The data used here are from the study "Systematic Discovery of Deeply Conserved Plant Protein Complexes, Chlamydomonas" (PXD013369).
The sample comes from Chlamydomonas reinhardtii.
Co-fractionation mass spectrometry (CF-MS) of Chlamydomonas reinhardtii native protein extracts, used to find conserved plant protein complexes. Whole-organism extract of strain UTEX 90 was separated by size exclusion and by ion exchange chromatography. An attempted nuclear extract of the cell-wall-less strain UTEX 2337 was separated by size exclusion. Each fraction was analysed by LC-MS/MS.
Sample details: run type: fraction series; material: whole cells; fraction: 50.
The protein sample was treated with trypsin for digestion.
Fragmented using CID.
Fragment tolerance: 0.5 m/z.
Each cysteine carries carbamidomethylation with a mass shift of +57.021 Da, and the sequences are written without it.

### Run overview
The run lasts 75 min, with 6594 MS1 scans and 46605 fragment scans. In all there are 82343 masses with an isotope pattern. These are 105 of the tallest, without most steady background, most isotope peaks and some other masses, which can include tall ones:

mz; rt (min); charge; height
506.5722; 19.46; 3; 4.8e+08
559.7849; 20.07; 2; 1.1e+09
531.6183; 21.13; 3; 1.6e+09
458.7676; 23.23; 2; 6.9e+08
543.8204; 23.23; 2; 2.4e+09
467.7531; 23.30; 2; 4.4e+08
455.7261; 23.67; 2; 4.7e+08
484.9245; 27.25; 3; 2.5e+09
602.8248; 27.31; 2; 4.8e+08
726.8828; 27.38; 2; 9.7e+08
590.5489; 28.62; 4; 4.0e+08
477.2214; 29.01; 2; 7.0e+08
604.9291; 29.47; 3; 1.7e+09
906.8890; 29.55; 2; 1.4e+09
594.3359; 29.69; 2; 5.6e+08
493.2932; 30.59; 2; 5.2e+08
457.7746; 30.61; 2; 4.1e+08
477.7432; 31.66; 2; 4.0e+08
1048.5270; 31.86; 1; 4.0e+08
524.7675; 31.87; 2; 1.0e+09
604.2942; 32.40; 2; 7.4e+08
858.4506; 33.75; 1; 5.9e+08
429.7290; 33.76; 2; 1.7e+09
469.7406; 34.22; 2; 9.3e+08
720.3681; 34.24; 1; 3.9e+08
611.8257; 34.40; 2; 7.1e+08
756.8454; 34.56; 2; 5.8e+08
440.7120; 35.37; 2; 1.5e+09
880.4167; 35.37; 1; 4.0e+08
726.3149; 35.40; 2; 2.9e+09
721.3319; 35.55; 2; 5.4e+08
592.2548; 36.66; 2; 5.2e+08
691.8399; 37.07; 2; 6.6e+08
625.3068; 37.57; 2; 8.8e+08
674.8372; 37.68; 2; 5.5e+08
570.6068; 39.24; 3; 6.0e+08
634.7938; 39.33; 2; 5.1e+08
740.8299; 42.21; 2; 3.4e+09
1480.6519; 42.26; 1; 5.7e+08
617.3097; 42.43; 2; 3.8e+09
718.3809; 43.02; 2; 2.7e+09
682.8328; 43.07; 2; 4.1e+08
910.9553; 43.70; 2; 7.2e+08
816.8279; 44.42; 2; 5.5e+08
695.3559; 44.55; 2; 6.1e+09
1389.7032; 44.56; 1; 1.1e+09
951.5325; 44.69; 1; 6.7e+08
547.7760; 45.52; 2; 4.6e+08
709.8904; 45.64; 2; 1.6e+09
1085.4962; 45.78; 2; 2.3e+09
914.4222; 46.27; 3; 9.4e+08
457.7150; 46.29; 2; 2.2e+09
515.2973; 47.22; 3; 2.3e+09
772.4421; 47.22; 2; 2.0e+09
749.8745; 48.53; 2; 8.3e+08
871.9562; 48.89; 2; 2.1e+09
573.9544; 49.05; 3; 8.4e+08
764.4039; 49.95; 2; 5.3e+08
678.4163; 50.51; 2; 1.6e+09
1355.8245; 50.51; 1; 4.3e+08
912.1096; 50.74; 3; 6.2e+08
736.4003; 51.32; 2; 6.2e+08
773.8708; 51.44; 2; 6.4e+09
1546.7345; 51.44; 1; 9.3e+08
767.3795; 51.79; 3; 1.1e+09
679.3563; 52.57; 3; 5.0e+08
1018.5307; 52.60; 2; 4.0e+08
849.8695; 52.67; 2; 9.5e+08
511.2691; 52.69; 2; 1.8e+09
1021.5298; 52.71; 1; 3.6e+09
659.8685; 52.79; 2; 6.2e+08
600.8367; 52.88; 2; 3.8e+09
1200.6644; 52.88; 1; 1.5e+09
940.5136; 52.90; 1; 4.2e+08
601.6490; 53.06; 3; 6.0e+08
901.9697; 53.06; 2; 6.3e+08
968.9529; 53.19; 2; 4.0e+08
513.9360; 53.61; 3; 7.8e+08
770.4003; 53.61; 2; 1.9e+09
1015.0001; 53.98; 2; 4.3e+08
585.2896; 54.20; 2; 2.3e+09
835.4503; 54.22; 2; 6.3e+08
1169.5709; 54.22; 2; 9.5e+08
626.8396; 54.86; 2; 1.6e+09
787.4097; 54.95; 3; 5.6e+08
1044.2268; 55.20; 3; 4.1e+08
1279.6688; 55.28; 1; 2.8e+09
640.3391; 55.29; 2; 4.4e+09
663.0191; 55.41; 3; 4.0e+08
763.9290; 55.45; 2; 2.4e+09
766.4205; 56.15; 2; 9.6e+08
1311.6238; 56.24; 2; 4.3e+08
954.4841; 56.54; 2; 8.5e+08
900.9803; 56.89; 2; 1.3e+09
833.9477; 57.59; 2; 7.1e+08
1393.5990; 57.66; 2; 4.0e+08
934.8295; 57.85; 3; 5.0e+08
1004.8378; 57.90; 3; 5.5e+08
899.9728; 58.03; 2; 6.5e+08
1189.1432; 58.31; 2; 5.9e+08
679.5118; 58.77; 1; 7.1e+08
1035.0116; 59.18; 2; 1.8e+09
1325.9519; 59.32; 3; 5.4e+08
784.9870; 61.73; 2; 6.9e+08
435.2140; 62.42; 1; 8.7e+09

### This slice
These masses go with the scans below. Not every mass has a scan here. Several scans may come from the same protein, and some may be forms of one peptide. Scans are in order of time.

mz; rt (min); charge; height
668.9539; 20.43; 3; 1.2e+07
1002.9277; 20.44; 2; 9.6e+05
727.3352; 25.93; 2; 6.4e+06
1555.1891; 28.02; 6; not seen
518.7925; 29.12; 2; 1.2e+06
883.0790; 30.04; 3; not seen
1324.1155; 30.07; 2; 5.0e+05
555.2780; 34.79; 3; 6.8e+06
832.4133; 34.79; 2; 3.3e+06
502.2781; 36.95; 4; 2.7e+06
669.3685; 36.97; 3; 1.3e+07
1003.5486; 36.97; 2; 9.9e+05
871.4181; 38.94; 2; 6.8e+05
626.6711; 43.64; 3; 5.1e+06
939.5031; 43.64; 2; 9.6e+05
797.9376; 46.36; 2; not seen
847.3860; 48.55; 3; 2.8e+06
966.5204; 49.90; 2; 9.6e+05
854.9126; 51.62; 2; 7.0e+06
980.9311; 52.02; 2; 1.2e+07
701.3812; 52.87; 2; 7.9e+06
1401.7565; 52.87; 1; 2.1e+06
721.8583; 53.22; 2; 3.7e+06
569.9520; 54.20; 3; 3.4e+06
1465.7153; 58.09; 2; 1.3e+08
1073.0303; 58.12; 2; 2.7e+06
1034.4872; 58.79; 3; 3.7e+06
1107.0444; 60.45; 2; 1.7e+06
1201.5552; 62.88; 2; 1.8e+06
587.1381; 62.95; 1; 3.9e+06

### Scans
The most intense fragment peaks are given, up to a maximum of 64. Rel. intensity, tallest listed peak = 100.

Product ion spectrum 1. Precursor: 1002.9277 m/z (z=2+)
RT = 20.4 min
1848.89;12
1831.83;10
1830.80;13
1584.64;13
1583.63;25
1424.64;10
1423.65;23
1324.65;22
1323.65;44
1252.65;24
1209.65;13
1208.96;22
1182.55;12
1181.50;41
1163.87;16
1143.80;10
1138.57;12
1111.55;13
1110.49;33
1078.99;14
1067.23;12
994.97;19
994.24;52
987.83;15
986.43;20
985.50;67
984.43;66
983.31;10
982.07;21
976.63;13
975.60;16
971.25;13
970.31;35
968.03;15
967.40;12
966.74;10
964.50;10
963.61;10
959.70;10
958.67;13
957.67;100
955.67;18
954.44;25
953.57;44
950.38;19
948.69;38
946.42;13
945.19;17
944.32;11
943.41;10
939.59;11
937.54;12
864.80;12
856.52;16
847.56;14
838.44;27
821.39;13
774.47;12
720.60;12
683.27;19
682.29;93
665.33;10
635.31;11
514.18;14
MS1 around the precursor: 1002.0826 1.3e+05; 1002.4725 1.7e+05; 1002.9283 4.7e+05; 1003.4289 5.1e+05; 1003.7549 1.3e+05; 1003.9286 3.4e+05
Putative peptide: IYQCGNAACERPSCYR [confident]
Source protein: Elongation factor Tu, chloroplastic (CHLRE_02g098450v5, A8I232)
Peak identities:
y10^2 635.31
y5-NH3 665.33
y5 682.29
y5 isotope 683.27
y6-NH3 821.39
y6 838.44
y14^2 864.80
y7-NH3 950.38
y7 967.40
prec-H2O^2 994.24
y8-NH3 1110.49
y8-NH3 isotope 1111.55
y9-NH3 1181.50
y9-NH3 isotope 1182.55
y10-NH3 1252.65
b11 1323.65
b11 isotope 1324.65
y12-NH3 1423.65
y12-NH3 isotope 1424.64
y13-NH3 1583.63
y13-NH3 isotope 1584.64
b15 1830.80
b15 isotope 1831.83

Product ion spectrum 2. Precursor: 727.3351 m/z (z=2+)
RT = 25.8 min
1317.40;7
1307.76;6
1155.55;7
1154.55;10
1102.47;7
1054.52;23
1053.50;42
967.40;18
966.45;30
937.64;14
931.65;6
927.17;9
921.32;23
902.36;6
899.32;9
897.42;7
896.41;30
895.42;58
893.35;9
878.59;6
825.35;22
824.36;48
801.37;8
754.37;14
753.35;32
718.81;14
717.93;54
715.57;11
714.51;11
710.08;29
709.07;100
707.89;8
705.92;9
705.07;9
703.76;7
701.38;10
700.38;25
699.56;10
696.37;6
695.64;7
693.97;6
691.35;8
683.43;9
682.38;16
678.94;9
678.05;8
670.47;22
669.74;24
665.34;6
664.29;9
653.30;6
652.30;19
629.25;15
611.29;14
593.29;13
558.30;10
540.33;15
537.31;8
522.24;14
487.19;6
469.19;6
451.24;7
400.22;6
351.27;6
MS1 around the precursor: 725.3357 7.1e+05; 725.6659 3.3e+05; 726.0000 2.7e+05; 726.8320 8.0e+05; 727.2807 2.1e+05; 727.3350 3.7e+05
Putative peptide: unidentified

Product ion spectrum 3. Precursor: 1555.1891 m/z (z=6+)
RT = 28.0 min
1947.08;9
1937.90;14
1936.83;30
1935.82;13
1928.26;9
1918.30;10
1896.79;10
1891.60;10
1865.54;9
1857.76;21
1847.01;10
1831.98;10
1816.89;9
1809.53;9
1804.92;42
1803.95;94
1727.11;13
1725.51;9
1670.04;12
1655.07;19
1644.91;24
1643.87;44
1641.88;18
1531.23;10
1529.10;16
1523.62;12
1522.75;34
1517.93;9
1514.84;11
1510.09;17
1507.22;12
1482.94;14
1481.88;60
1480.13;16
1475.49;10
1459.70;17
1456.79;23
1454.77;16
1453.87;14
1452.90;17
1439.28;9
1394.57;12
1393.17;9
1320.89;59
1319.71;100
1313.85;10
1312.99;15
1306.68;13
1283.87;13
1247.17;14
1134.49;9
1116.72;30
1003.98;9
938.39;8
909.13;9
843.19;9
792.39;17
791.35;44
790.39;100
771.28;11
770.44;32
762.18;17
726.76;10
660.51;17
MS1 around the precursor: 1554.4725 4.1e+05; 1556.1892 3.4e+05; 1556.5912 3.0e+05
Putative peptide: no peptide assigned

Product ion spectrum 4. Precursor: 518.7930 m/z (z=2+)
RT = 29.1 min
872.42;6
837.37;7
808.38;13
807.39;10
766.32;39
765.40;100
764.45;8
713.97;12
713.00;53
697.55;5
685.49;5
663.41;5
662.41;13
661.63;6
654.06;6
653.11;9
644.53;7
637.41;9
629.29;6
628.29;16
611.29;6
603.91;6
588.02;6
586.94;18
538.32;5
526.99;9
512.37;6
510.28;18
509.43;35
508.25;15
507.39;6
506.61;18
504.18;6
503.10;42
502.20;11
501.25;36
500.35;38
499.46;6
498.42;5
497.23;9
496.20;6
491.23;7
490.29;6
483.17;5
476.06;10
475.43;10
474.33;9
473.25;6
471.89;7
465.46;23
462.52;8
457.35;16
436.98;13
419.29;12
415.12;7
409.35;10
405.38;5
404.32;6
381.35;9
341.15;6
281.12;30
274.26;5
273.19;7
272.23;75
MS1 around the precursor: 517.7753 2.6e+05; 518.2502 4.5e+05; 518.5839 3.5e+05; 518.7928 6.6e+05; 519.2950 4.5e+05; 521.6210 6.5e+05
Putative peptide: IPVVPGSDPR [probable]
Source protein: asparaginase (CHLRE_13g576150v5, A0A2K3D049)
Peak identities:
y2 272.23
a4 381.35
b4 409.35
y4 474.33
prec-H2O^2 509.43
y6-NH3 611.29
y6 628.29
y6 isotope 629.29
b8 765.40
b8 isotope 766.32
y8-H2O 808.38

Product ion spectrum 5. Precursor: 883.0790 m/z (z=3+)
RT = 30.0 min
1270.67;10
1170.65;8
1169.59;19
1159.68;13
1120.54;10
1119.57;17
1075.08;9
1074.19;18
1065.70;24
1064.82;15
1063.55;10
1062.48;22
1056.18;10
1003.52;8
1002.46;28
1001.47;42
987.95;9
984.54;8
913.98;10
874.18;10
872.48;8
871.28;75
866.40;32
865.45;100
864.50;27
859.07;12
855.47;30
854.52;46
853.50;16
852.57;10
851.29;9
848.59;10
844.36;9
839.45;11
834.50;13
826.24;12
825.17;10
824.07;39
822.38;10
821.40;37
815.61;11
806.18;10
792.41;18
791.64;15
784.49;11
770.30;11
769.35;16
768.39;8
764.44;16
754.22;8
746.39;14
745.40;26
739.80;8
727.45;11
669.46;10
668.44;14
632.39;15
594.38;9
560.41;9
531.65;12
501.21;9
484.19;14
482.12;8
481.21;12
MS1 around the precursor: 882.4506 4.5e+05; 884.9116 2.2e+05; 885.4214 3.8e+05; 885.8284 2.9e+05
Putative peptide: QPGFAPSTSGAPATNGSGPGSGPSTSASSK [probable]
Source protein: Uncharacterized protein (CHLRE_16g692050v5, A8JBG7)
Peak identities:
b5-NH3 484.19
b5 501.21
y13^2 560.41
y15^2 632.39
y17^2 739.80
y8 764.44
b8-H2O 768.39
b8-NH3 769.35
b18-H2O^2 784.49
y9 821.40
y9 isotope 822.38
y19^2 824.07
b21^2 913.98
b11-NH3 984.54
b11 1001.47
b11 isotope 1002.46
y12 1062.48
y12 isotope 1063.55
y25^2 1074.19
y13 1119.57
y13 isotope 1120.54
b13 1169.59
b13 isotope 1170.65
b14 1270.67

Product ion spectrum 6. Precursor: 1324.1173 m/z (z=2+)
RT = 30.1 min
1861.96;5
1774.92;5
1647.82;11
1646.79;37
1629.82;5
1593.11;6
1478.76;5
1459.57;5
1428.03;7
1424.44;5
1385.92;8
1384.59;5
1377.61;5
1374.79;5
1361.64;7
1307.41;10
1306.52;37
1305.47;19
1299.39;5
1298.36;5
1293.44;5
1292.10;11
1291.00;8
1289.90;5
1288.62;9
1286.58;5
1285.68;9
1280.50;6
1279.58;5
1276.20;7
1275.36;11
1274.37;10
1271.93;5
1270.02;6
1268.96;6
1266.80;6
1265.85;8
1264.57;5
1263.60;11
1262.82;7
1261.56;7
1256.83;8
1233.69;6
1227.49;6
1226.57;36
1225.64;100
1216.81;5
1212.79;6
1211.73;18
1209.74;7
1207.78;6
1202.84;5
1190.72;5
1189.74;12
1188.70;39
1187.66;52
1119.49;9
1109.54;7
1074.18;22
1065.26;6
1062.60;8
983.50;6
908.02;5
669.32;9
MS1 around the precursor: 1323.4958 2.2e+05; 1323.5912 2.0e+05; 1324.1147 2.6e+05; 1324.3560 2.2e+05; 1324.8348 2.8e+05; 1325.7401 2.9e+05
The same neutral mass as scan 5, at another charge and at about the same time. The peaks in common include that scan's y12, y13 and y25^2.
Putative peptide: QPGFAPSTSGAPATNGSGPGSGPSTSASSK [probable]
Source protein: Uncharacterized protein (CHLRE_16g692050v5, A8JBG7)
Peak identities:
b11-H2O 983.50
y12 1062.60
y25^2 1074.18
y26^2 1109.54
y13 1119.49
y28^2 1211.73
y15 1263.60
y15 isotope 1264.57
y16 1377.61
b15 1384.59
y17 1478.76
y19-NH3 1629.82
y19 1646.79
y19 isotope 1647.82
y21 1774.92
y22 1861.96

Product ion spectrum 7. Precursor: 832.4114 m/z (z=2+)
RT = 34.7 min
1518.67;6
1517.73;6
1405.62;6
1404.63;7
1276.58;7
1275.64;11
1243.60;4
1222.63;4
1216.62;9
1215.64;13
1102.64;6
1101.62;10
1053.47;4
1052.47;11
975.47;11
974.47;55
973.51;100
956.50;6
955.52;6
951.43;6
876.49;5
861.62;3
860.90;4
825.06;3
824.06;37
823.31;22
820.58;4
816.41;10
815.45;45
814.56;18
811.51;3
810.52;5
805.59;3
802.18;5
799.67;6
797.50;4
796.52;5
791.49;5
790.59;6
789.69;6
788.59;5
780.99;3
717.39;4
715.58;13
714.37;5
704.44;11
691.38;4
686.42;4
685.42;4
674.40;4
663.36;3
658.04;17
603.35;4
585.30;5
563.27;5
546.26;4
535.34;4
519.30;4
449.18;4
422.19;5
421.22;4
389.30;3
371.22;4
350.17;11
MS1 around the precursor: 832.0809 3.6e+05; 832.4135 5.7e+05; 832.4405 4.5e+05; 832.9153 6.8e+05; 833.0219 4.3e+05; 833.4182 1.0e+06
Putative peptide: SFDVNKPGSEVDELK [confident]
Source protein: Elongation factor Tu, chloroplastic (CHLRE_02g098450v5, A8I232)
Peak identities:
b3 350.17
y3-H2O 371.22
y3 389.30
a4 421.22
b4 449.18
a5 535.34
b5-NH3 546.26
b5 563.27
y5-H2O 585.30
y5 603.35
y12^2 658.04
a6 663.36
b6-NH3 674.40
b6 691.38
y6-H2O 714.37
y13^2 715.58
prec-H2O^2 823.31
y8 876.49
y9-H2O 955.52
y9 973.51
y9 isotope 974.47
y10 1101.62
y10 isotope 1102.64
y11 1215.64
y11 isotope 1216.62
b12 1275.64
b12 isotope 1276.58
b13 1404.63
b13 isotope 1405.62
b14 1517.73
b14 isotope 1518.67

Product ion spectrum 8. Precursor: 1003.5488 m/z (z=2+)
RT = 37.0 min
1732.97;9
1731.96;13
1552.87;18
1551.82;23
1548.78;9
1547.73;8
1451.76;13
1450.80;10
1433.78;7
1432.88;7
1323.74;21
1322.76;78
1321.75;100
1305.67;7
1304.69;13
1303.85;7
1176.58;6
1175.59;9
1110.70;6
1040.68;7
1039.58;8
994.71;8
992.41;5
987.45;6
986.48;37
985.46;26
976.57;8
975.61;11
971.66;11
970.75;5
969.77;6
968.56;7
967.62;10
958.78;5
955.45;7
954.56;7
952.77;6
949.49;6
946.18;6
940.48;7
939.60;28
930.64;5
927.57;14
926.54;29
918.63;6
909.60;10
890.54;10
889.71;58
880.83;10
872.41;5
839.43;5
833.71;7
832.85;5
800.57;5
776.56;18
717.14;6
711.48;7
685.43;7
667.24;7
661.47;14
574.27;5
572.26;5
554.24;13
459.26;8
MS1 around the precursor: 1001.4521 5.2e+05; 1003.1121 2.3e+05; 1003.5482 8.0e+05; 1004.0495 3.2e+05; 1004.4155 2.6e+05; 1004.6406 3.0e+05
Putative peptide: IDLITEPNAISQHDAIKK [confident]
Source protein: Elongation factor Tu, chloroplastic (CHLRE_02g098450v5, A8I232)
Peak identities:
y4 459.26
y5 574.27
y12^2 661.47
b6 685.43
y6 711.48
y14^2 776.56
y7 839.43
y16^2 889.71
y8-NH3 909.60
y8 926.54
y8 isotope 927.57
b9-H2O 949.49
b9 967.62
b9 isotope 968.56
prec-H2O^2 994.71
y9 1039.58
y9 isotope 1040.68
y10 1110.70
y12-H2O 1303.85
y12-NH3 1304.69
y12-NH3 isotope 1305.67
y12 1321.75
y12 isotope 1322.76
y13 1450.80
b14 1547.73
b14 isotope 1548.78
y14 1551.82
y14 isotope 1552.87
b16 1731.96
b16 isotope 1732.97

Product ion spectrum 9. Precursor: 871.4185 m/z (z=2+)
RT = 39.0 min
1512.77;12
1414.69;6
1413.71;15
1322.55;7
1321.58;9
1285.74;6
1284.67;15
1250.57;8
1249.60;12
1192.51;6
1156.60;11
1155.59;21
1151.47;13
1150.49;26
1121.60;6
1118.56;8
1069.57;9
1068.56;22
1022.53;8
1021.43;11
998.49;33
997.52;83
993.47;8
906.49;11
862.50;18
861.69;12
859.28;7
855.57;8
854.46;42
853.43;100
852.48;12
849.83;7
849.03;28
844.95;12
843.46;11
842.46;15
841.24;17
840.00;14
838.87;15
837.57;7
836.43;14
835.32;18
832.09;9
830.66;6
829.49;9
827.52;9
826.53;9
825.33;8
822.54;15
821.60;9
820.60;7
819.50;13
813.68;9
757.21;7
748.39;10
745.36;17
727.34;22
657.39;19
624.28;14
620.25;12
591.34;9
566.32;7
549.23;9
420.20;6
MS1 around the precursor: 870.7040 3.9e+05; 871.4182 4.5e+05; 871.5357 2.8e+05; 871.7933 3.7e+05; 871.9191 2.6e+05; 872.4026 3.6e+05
Putative peptide: TQVEESAPYIEQYGK [confident]
Source protein: Glutathione S-transferase (CHLRE_02g142200v5, A0A2K3E438)
Peak identities:
y5 624.28
b6-NH3 657.39
b7-H2O 727.34
b7 745.36
y13^2 757.21
b8-NH3 825.33
prec-H2O^2 862.50
y8 997.52
y8 isotope 998.49
y9 1068.56
y9 isotope 1069.57
b10 1118.56
y10 1155.59
y10 isotope 1156.60
y11 1284.67
y11 isotope 1285.74
y12 1413.71
y12 isotope 1414.69
y13 1512.77

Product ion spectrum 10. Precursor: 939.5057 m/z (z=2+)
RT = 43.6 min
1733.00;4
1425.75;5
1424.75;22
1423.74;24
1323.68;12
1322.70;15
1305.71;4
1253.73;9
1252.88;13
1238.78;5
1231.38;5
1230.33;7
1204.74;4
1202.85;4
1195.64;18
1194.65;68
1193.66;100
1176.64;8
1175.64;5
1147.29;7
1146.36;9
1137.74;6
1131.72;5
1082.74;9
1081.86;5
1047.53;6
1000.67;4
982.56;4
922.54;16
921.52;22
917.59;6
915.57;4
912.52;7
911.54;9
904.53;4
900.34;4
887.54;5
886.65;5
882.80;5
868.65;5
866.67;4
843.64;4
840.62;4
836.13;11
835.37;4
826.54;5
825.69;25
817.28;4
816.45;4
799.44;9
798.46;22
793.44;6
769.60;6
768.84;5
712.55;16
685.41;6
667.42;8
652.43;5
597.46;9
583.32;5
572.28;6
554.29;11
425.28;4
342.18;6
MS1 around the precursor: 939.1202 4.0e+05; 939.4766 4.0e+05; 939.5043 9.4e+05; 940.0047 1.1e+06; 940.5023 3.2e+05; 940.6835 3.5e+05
Compared with scan 8, the neutral mass is about 128.09 Da lighter. Recurring here: that scan's b6. Shifted by that mass: that scan's y6 to 583.32 (y5 here), y8 to 798.46 (y7 here), y9 to 911.54 (y8 here), y10 to 982.56 (y9 here), y12 to 1193.66 (y11 here).
Putative peptide: IDLITEPNAISQHDAIK [confident]
Source protein: Elongation factor Tu, chloroplastic (CHLRE_02g098450v5, A8I232)
Peak identities:
b3 342.18
y5 583.32
y11^2 597.46
b6-H2O 667.42
b6 685.41
y13^2 712.55
y14^2 768.84
y7 798.46
y7 isotope 799.44
y15^2 825.69
y8 911.54
y9 982.56
y11-H2O 1175.64
y11-NH3 1176.64
y11 1193.66
y11 isotope 1194.65
y12-NH3 1305.71
y12 1322.70
y12 isotope 1323.68
y13 1423.74
y13 isotope 1424.75

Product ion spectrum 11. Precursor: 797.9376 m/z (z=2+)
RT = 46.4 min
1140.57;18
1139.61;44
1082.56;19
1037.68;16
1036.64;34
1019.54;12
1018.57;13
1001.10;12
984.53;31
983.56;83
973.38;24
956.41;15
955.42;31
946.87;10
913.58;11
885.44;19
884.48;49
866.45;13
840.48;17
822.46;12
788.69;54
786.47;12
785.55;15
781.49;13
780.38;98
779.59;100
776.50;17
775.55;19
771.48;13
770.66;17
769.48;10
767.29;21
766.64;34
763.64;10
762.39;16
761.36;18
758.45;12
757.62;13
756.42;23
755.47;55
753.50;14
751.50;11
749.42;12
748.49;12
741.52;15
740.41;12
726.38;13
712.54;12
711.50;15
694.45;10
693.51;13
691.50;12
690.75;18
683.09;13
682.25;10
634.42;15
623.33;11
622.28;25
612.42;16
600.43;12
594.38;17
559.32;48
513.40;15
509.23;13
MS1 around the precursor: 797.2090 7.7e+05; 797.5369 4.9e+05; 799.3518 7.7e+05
Putative peptide: LTLQGVVEPVPEADK [confident]
Source protein: DUF2470 domain-containing protein (CHLRE_02g098250v5, A8I247)
Peak identities:
b5 513.40
y5 559.32
b6-H2O 594.38
b6 612.42
y12^2 634.42
b7-H2O 693.51
b7 711.50
y14^2 741.52
y7 755.47
y7 isotope 756.42
prec-H2O^2 788.69
b8-H2O 822.46
b8 840.48
y8-H2O 866.45
y8 884.48
y8 isotope 885.44
y9 983.56
y9 isotope 984.53
b10 1036.64
b10 isotope 1037.68
y10 1082.56
y11 1139.61
y11 isotope 1140.57

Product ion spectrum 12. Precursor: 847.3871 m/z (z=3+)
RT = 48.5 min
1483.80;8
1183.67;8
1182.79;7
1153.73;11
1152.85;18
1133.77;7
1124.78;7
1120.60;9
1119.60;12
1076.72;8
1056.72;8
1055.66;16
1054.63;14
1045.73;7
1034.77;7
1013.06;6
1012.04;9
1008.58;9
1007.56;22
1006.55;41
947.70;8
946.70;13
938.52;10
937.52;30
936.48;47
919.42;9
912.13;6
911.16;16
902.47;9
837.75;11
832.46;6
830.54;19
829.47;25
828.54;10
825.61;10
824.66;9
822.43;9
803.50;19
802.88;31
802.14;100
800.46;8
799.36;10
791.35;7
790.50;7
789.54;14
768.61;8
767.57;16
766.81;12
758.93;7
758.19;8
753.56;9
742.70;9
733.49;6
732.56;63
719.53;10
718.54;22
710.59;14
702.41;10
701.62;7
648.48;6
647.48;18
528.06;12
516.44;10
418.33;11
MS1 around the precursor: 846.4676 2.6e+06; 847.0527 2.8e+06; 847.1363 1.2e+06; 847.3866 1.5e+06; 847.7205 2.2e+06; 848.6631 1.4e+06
Putative peptide: AYGSAKEDNPPCELCGAAMELVR isolated at M+2 [probable]
Source protein: Elongation factor Tu, chloroplastic (CHLRE_02g098450v5, A8I232)
Peak identities:
y4 516.44
y5 647.48
y5 isotope 648.48
b13^2 710.59
y6 718.54
y6 isotope 719.53
y13^2 753.56
b14^2 766.81
y7 789.54
y7 isotope 790.50
y14^2 802.14
b8 822.43
y8-H2O 828.54
y8-NH3 829.47
b17^2 911.16
b9-NH3 919.42
b9 936.48
b9 isotope 937.52
b18^2 946.70
y9 1006.55
y9 isotope 1007.56
b19^2 1012.04
b20^2 1076.72
y10 1119.60
y10 isotope 1120.60
y21^2 1152.85
b22^2 1182.79

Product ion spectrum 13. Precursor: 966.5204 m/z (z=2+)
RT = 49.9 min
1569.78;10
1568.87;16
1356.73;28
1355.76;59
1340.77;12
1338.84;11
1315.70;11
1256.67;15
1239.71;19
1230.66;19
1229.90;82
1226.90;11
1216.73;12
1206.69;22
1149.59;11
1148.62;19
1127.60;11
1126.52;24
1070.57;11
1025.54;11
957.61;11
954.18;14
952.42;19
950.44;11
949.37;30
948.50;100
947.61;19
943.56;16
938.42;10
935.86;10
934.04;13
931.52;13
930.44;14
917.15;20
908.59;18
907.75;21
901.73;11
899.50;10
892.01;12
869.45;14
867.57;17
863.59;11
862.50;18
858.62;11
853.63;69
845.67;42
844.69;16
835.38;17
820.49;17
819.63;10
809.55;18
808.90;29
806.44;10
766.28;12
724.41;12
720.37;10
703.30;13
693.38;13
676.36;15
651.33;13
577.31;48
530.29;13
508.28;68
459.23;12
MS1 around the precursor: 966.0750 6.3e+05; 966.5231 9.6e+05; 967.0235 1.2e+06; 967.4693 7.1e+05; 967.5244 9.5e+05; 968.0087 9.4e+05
Putative peptide: LLHNNTLTYWVPAYVK [confident]
Source protein: isoleucine--tRNA ligase (CHLRE_16g651750v5, A8J9F3)
Peak identities:
y5 577.31
b6-NH3 or y6 676.36
b6 693.38
b7 806.44
y14^2 853.63
y7 862.50
y7 isotope 863.59
prec-H2O^2 957.61
y8 1025.54
b9 1070.57
y9 1126.52
y9 isotope 1127.60
y10 1239.71
b10 1256.67
y11 1340.77
b11 1355.76
b11 isotope 1356.73
y13 1568.87
y13 isotope 1569.78

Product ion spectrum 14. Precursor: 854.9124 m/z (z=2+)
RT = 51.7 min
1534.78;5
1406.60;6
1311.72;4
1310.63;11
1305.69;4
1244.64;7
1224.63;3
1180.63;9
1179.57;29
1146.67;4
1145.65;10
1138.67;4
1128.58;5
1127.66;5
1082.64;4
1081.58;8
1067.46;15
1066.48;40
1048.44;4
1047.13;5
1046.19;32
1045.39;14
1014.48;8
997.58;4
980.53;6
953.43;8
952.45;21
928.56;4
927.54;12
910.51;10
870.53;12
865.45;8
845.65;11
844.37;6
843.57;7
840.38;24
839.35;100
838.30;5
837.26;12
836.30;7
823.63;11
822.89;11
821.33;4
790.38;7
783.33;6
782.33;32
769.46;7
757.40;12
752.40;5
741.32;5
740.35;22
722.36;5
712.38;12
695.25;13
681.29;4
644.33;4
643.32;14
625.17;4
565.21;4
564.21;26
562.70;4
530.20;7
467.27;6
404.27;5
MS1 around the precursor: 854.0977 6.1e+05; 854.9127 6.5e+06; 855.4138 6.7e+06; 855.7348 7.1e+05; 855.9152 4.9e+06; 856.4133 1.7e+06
Putative peptide: GEVLMLNIGSMCTGAR [confident]
Source protein: Elongation factor Tu, chloroplastic (CHLRE_02g098450v5, A8I232)
Peak identities:
y4 404.27
b5 530.20
y5 564.21
y5 isotope 565.21
b6 643.32
b6 isotope 644.33
y6 695.25
y13^2 712.38
b7-NH3 740.35
b7-NH3 isotope 741.32
b7 757.40
y7 782.33
y7 isotope 783.33
y8-H2O 821.33
y8 839.35
y8 isotope 840.38
b8 870.53
b9-NH3 910.51
b9 927.54
b9 isotope 928.56
y9 952.45
y9 isotope 953.43
b10-NH3 997.58
b10 1014.48
y10-H2O 1048.44
y10 1066.48
y10 isotope 1067.46
b11-H2O 1127.66
b11 1145.65
b11 isotope 1146.67
y11 1179.57
y11 isotope 1180.63
b12 1305.69
y12 1310.63
y12 isotope 1311.72
b15 1534.78

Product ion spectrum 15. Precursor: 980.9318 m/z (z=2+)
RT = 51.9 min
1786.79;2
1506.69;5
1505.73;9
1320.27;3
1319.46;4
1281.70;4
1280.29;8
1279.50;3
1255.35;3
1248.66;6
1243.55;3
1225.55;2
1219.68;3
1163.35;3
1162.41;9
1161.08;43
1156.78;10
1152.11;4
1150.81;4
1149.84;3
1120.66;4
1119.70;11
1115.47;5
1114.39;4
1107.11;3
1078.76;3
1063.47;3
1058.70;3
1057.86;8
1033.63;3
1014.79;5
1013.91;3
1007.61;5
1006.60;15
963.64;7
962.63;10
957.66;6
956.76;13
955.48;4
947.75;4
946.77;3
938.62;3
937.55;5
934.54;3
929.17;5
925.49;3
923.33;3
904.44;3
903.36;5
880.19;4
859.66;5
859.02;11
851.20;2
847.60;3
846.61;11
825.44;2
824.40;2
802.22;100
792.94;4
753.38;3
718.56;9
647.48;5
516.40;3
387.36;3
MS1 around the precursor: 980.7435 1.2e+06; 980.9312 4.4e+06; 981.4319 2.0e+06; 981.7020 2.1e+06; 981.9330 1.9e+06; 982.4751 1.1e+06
Putative peptide: EDNPPCELCGAAMELVR [confident]
Source protein: Elongation factor Tu, chloroplastic (CHLRE_02g098450v5, A8I232)
Peak identities:
y3 387.36
y4 516.40
y5 647.48
y6 718.56
y14^2 802.22
b7-H2O 824.40
y8 846.61
y8 isotope 847.60
y15^2 859.02
b8-H2O 937.55
b8-H2O isotope 938.62
b8 955.48
y9 1006.60
y9 isotope 1007.61
b9 1115.47
y10 1119.70
y10 isotope 1120.66
b11-H2O 1225.55
b11 1243.55
y11 1248.66
y13 1505.73
y13 isotope 1506.69
b16 1786.79

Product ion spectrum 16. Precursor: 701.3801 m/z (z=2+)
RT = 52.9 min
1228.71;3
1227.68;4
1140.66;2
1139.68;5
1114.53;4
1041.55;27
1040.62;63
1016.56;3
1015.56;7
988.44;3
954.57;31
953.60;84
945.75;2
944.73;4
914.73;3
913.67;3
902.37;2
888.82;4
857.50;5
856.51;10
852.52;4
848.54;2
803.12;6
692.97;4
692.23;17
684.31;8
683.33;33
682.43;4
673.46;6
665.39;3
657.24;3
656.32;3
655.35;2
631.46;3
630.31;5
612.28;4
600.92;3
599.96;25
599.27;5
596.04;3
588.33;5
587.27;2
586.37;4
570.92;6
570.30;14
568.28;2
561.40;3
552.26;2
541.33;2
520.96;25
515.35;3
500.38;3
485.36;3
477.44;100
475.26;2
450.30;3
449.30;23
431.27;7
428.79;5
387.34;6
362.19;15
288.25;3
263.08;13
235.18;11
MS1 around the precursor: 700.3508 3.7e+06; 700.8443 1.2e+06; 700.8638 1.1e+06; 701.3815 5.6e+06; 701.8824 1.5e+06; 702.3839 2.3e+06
Putative peptide: DFVSPPQMIVIR [confident]
Source protein: Elongation factor Tu, chloroplastic (CHLRE_02g098450v5, A8I232)
Peak identities:
a2 235.18
b2 263.08
y2 288.25
b3 362.19
y3 387.34
y7^2 428.79
b4-H2O 431.27
b4 449.30
b4 isotope 450.30
y8^2 477.44
y4 500.38
y9^2 520.96
y10^2 570.30
y5 631.46
prec-H2O^2 692.23
y7 856.51
y7 isotope 857.50
b8 902.37
y8 953.60
y8 isotope 954.57
b9 1015.56
b9 isotope 1016.56
y9 1040.62
y9 isotope 1041.55
b10 1114.53
y10 1139.68
y10 isotope 1140.66
b11 1227.68
b11 isotope 1228.71

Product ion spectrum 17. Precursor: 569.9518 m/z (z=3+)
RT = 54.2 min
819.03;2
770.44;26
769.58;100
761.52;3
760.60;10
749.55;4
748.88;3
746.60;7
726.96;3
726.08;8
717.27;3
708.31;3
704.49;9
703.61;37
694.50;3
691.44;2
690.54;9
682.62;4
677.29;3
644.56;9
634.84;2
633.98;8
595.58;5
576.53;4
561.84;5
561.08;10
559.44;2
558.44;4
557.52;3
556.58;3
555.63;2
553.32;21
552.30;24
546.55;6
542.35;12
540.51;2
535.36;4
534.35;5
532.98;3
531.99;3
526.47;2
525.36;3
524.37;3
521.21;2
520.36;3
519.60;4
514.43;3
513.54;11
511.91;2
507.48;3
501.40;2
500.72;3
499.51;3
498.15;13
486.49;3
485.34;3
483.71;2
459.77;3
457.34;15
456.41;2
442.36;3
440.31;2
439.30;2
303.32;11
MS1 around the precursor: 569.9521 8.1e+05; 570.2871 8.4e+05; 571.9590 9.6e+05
Putative peptide: not identified

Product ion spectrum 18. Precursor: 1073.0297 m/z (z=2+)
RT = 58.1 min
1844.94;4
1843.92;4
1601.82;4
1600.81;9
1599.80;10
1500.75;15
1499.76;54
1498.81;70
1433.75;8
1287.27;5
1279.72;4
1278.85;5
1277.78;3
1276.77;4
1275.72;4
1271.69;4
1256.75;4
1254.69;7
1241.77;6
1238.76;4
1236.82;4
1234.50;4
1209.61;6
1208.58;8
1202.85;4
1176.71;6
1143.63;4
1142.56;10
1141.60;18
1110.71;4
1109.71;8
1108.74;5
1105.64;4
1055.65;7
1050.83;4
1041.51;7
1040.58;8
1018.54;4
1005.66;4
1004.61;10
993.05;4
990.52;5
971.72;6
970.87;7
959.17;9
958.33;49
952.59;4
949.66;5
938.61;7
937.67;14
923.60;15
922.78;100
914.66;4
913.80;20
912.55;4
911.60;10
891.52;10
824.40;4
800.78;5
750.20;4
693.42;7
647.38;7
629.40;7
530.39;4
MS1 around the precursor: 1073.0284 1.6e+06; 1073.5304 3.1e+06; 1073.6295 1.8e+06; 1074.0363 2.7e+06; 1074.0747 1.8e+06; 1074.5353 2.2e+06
Putative peptide: VMAPFTPFLTESMYQNLR [confident]
Source protein: isoleucine--tRNA ligase (CHLRE_16g651750v5, A8J9F3)
Peak identities:
y4 530.39
b6-H2O 629.40
b6 647.38
y5 693.42
y6 824.40
b8 891.52
y7 911.60
y7 isotope 912.55
y15-H2O^2 913.80
y15^2 922.78
y16^2 958.33
b9 1004.61
b9 isotope 1005.66
y8 1040.58
b10 1105.64
y9 1141.60
y9 isotope 1142.56
y10-H2O 1236.82
y10 1254.69
y12 1498.81
y12 isotope 1499.76
y13 1599.80
y13 isotope 1600.81
y15 1843.92
y15 isotope 1844.94

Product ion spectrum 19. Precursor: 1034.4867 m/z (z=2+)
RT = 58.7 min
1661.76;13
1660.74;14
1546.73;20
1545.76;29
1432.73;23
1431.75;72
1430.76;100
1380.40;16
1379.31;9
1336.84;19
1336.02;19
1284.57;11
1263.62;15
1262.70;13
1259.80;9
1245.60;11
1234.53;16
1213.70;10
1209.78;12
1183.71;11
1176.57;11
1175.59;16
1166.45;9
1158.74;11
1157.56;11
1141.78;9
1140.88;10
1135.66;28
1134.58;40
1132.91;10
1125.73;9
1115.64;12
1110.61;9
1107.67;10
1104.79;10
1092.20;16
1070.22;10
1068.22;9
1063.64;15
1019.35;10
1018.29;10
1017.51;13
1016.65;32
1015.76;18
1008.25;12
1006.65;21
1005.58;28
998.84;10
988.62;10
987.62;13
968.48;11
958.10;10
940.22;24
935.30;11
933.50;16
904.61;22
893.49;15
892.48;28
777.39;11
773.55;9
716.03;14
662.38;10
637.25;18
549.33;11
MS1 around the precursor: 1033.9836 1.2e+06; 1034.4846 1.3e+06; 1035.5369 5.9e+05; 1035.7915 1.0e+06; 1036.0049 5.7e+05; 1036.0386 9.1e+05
Putative peptide: TSAFDDPAQEIDDLTGMIK isolated at M+1 [confident]
Source protein: Uncharacterized protein (CHLRE_16g692050v5, A8JBG7)
Peak identities:
y5 549.33
b6 637.25
y6 662.38
y13^2 716.03
y14^2 773.55
y7 or a8 777.39
y8 892.48
y8 isotope 893.49
y16^2 904.61
b9 933.50
y17^2 940.22
y9 1005.58
y9 isotope 1006.65
y10 1134.58
y10 isotope 1135.66
b11-H2O 1157.56
b11 1175.59
b11 isotope 1176.57
y11-NH3 1245.60
y11 1262.70
y13 1430.76
y13 isotope 1431.75
y14 1545.76
y14 isotope 1546.73
y15 1660.74
y15 isotope 1661.76

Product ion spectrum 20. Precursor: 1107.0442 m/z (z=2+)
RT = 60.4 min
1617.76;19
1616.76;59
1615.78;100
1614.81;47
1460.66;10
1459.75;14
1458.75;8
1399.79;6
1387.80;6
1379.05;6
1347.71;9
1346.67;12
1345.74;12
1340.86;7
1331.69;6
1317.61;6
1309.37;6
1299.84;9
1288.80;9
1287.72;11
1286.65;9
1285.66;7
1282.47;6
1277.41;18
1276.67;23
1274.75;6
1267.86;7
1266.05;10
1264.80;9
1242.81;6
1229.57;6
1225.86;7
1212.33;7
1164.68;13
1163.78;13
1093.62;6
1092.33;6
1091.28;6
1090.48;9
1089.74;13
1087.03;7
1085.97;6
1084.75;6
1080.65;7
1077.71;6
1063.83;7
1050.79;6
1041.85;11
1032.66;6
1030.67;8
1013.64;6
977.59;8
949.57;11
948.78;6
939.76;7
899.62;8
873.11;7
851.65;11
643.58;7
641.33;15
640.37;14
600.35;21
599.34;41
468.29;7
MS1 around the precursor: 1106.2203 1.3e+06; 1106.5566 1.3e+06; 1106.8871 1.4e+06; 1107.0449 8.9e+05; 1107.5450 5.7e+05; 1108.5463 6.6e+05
Putative peptide: MMFCLEHPDLALGVPLAGEL [possible]
Source protein: asparaginase (CHLRE_13g576150v5, A0A2K3D049), if the peptide is right
Peak identities:
y6 599.34
y6 isotope 600.35
y10 939.76
b7 949.57
y19^2 or b19^2 1041.85
y13 1264.80
b10 1274.75
a11 1317.61
b11 1345.74
b11 isotope 1346.67
b12 1458.75
b14 1614.81

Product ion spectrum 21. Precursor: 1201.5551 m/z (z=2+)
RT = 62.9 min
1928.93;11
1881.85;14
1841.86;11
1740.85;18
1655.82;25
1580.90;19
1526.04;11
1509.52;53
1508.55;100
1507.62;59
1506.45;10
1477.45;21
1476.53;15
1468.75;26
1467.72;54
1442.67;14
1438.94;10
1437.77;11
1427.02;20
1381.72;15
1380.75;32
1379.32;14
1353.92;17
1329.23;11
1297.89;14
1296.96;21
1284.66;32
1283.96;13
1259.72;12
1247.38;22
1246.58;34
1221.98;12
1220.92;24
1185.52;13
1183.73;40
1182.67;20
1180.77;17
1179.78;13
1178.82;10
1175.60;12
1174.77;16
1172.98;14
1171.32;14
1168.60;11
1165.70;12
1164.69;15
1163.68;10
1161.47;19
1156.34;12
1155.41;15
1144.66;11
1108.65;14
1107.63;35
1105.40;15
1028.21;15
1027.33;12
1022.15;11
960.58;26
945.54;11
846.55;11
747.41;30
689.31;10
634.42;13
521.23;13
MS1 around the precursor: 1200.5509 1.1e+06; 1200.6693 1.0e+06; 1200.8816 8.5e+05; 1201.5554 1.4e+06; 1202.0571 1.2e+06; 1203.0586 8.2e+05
Putative peptide: GAEDTSTCLSCLFNVLLDVCK [confident]
Source protein: isoleucine--tRNA ligase (CHLRE_16g651750v5, A8J9F3)
Peak identities:
y4 521.23
y5 634.42
y6 747.41
y7 846.55
y8 960.58
y9 1107.63
y9 isotope 1108.65
y11 1380.75
y11 isotope 1381.72
b13 1442.67
y12 1467.72
y12 isotope 1468.75
y13 1580.90
b15 1655.82
y14 1740.85
y15 1841.86
b17 1881.85
y16 1928.93

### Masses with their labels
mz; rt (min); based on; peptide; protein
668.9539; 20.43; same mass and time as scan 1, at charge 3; IYQCGNAACERPSCYR; Elongation factor Tu, chloroplastic (A8I232)
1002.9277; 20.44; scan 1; IYQCGNAACERPSCYR; Elongation factor Tu, chloroplastic (A8I232)
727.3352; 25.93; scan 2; unlabelled; -
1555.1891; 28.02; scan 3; unlabelled; -
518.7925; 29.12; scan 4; IPVVPGSDPR; asparaginase (A0A2K3D049)
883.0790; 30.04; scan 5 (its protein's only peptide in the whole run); QPGFAPSTSGAPATNGSGPGSGPSTSASSK; Uncharacterized protein (A8JBG7) (rests on one peptide)
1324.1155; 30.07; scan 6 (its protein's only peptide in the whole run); QPGFAPSTSGAPATNGSGPGSGPSTSASSK; Uncharacterized protein (A8JBG7) (rests on one peptide)
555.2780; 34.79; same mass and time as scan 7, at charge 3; SFDVNKPGSEVDELK; Elongation factor Tu, chloroplastic (A8I232)
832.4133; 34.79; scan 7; SFDVNKPGSEVDELK; Elongation factor Tu, chloroplastic (A8I232)
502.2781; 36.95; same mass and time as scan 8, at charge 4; IDLITEPNAISQHDAIKK; Elongation factor Tu, chloroplastic (A8I232)
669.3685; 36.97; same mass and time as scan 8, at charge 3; IDLITEPNAISQHDAIKK; Elongation factor Tu, chloroplastic (A8I232)
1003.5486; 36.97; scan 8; IDLITEPNAISQHDAIKK; Elongation factor Tu, chloroplastic (A8I232)
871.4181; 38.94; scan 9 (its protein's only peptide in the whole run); TQVEESAPYIEQYGK; Glutathione S-transferase (A0A2K3E438) (rests on one peptide)
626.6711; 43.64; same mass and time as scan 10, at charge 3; IDLITEPNAISQHDAIK; Elongation factor Tu, chloroplastic (A8I232)
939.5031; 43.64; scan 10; IDLITEPNAISQHDAIK; Elongation factor Tu, chloroplastic (A8I232)
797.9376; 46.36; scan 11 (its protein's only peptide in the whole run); LTLQGVVEPVPEADK; DUF2470 domain-containing protein (A8I247) (rests on one peptide)
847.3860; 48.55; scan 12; AYGSAKEDNPPCELCGAAMELVR isolated at M+2; Elongation factor Tu, chloroplastic (A8I232)
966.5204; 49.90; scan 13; LLHNNTLTYWVPAYVK; isoleucine--tRNA ligase (A8J9F3)
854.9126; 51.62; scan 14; GEVLMLNIGSMCTGAR; Elongation factor Tu, chloroplastic (A8I232)
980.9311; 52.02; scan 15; EDNPPCELCGAAMELVR; Elongation factor Tu, chloroplastic (A8I232)
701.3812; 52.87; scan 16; DFVSPPQMIVIR; Elongation factor Tu, chloroplastic (A8I232)
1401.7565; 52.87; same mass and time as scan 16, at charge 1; DFVSPPQMIVIR; Elongation factor Tu, chloroplastic (A8I232)
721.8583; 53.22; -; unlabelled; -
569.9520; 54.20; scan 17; unlabelled; -
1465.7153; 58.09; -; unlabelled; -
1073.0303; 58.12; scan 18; VMAPFTPFLTESMYQNLR; isoleucine--tRNA ligase (A8J9F3)
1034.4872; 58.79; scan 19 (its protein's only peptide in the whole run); TSAFDDPAQEIDDLTGMIK isolated at M+1; Uncharacterized protein (A8JBG7) (rests on one peptide)
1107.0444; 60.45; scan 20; MMFCLEHPDLALGVPLAGEL (uncertain); asparaginase (A0A2K3D049), if the peptide is right
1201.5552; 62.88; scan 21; GAEDTSTCLSCLFNVLLDVCK; isoleucine--tRNA ligase (A8J9F3)
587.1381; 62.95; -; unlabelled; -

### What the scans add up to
- Scans 1, 7, 8, 10, 12, 14, 15 and 16: 8 peptides of Elongation factor Tu, chloroplastic (CHLRE_02g098450v5, A8I232). These scans cover residues 81-119, 183-200, 240-266 and 392-407 of its 462 residues.
- Scans 5, 6 and 19: 2 peptides of Uncharacterized protein (CHLRE_16g692050v5, A8JBG7). These scans cover residues 26-55 and 89-107 of its 339 residues.
- Scans 13, 18 and 21: 3 peptides of isoleucine--tRNA ligase (CHLRE_16g651750v5, A8J9F3). These scans cover residues 449-464 and 771-809 of its 1177 residues.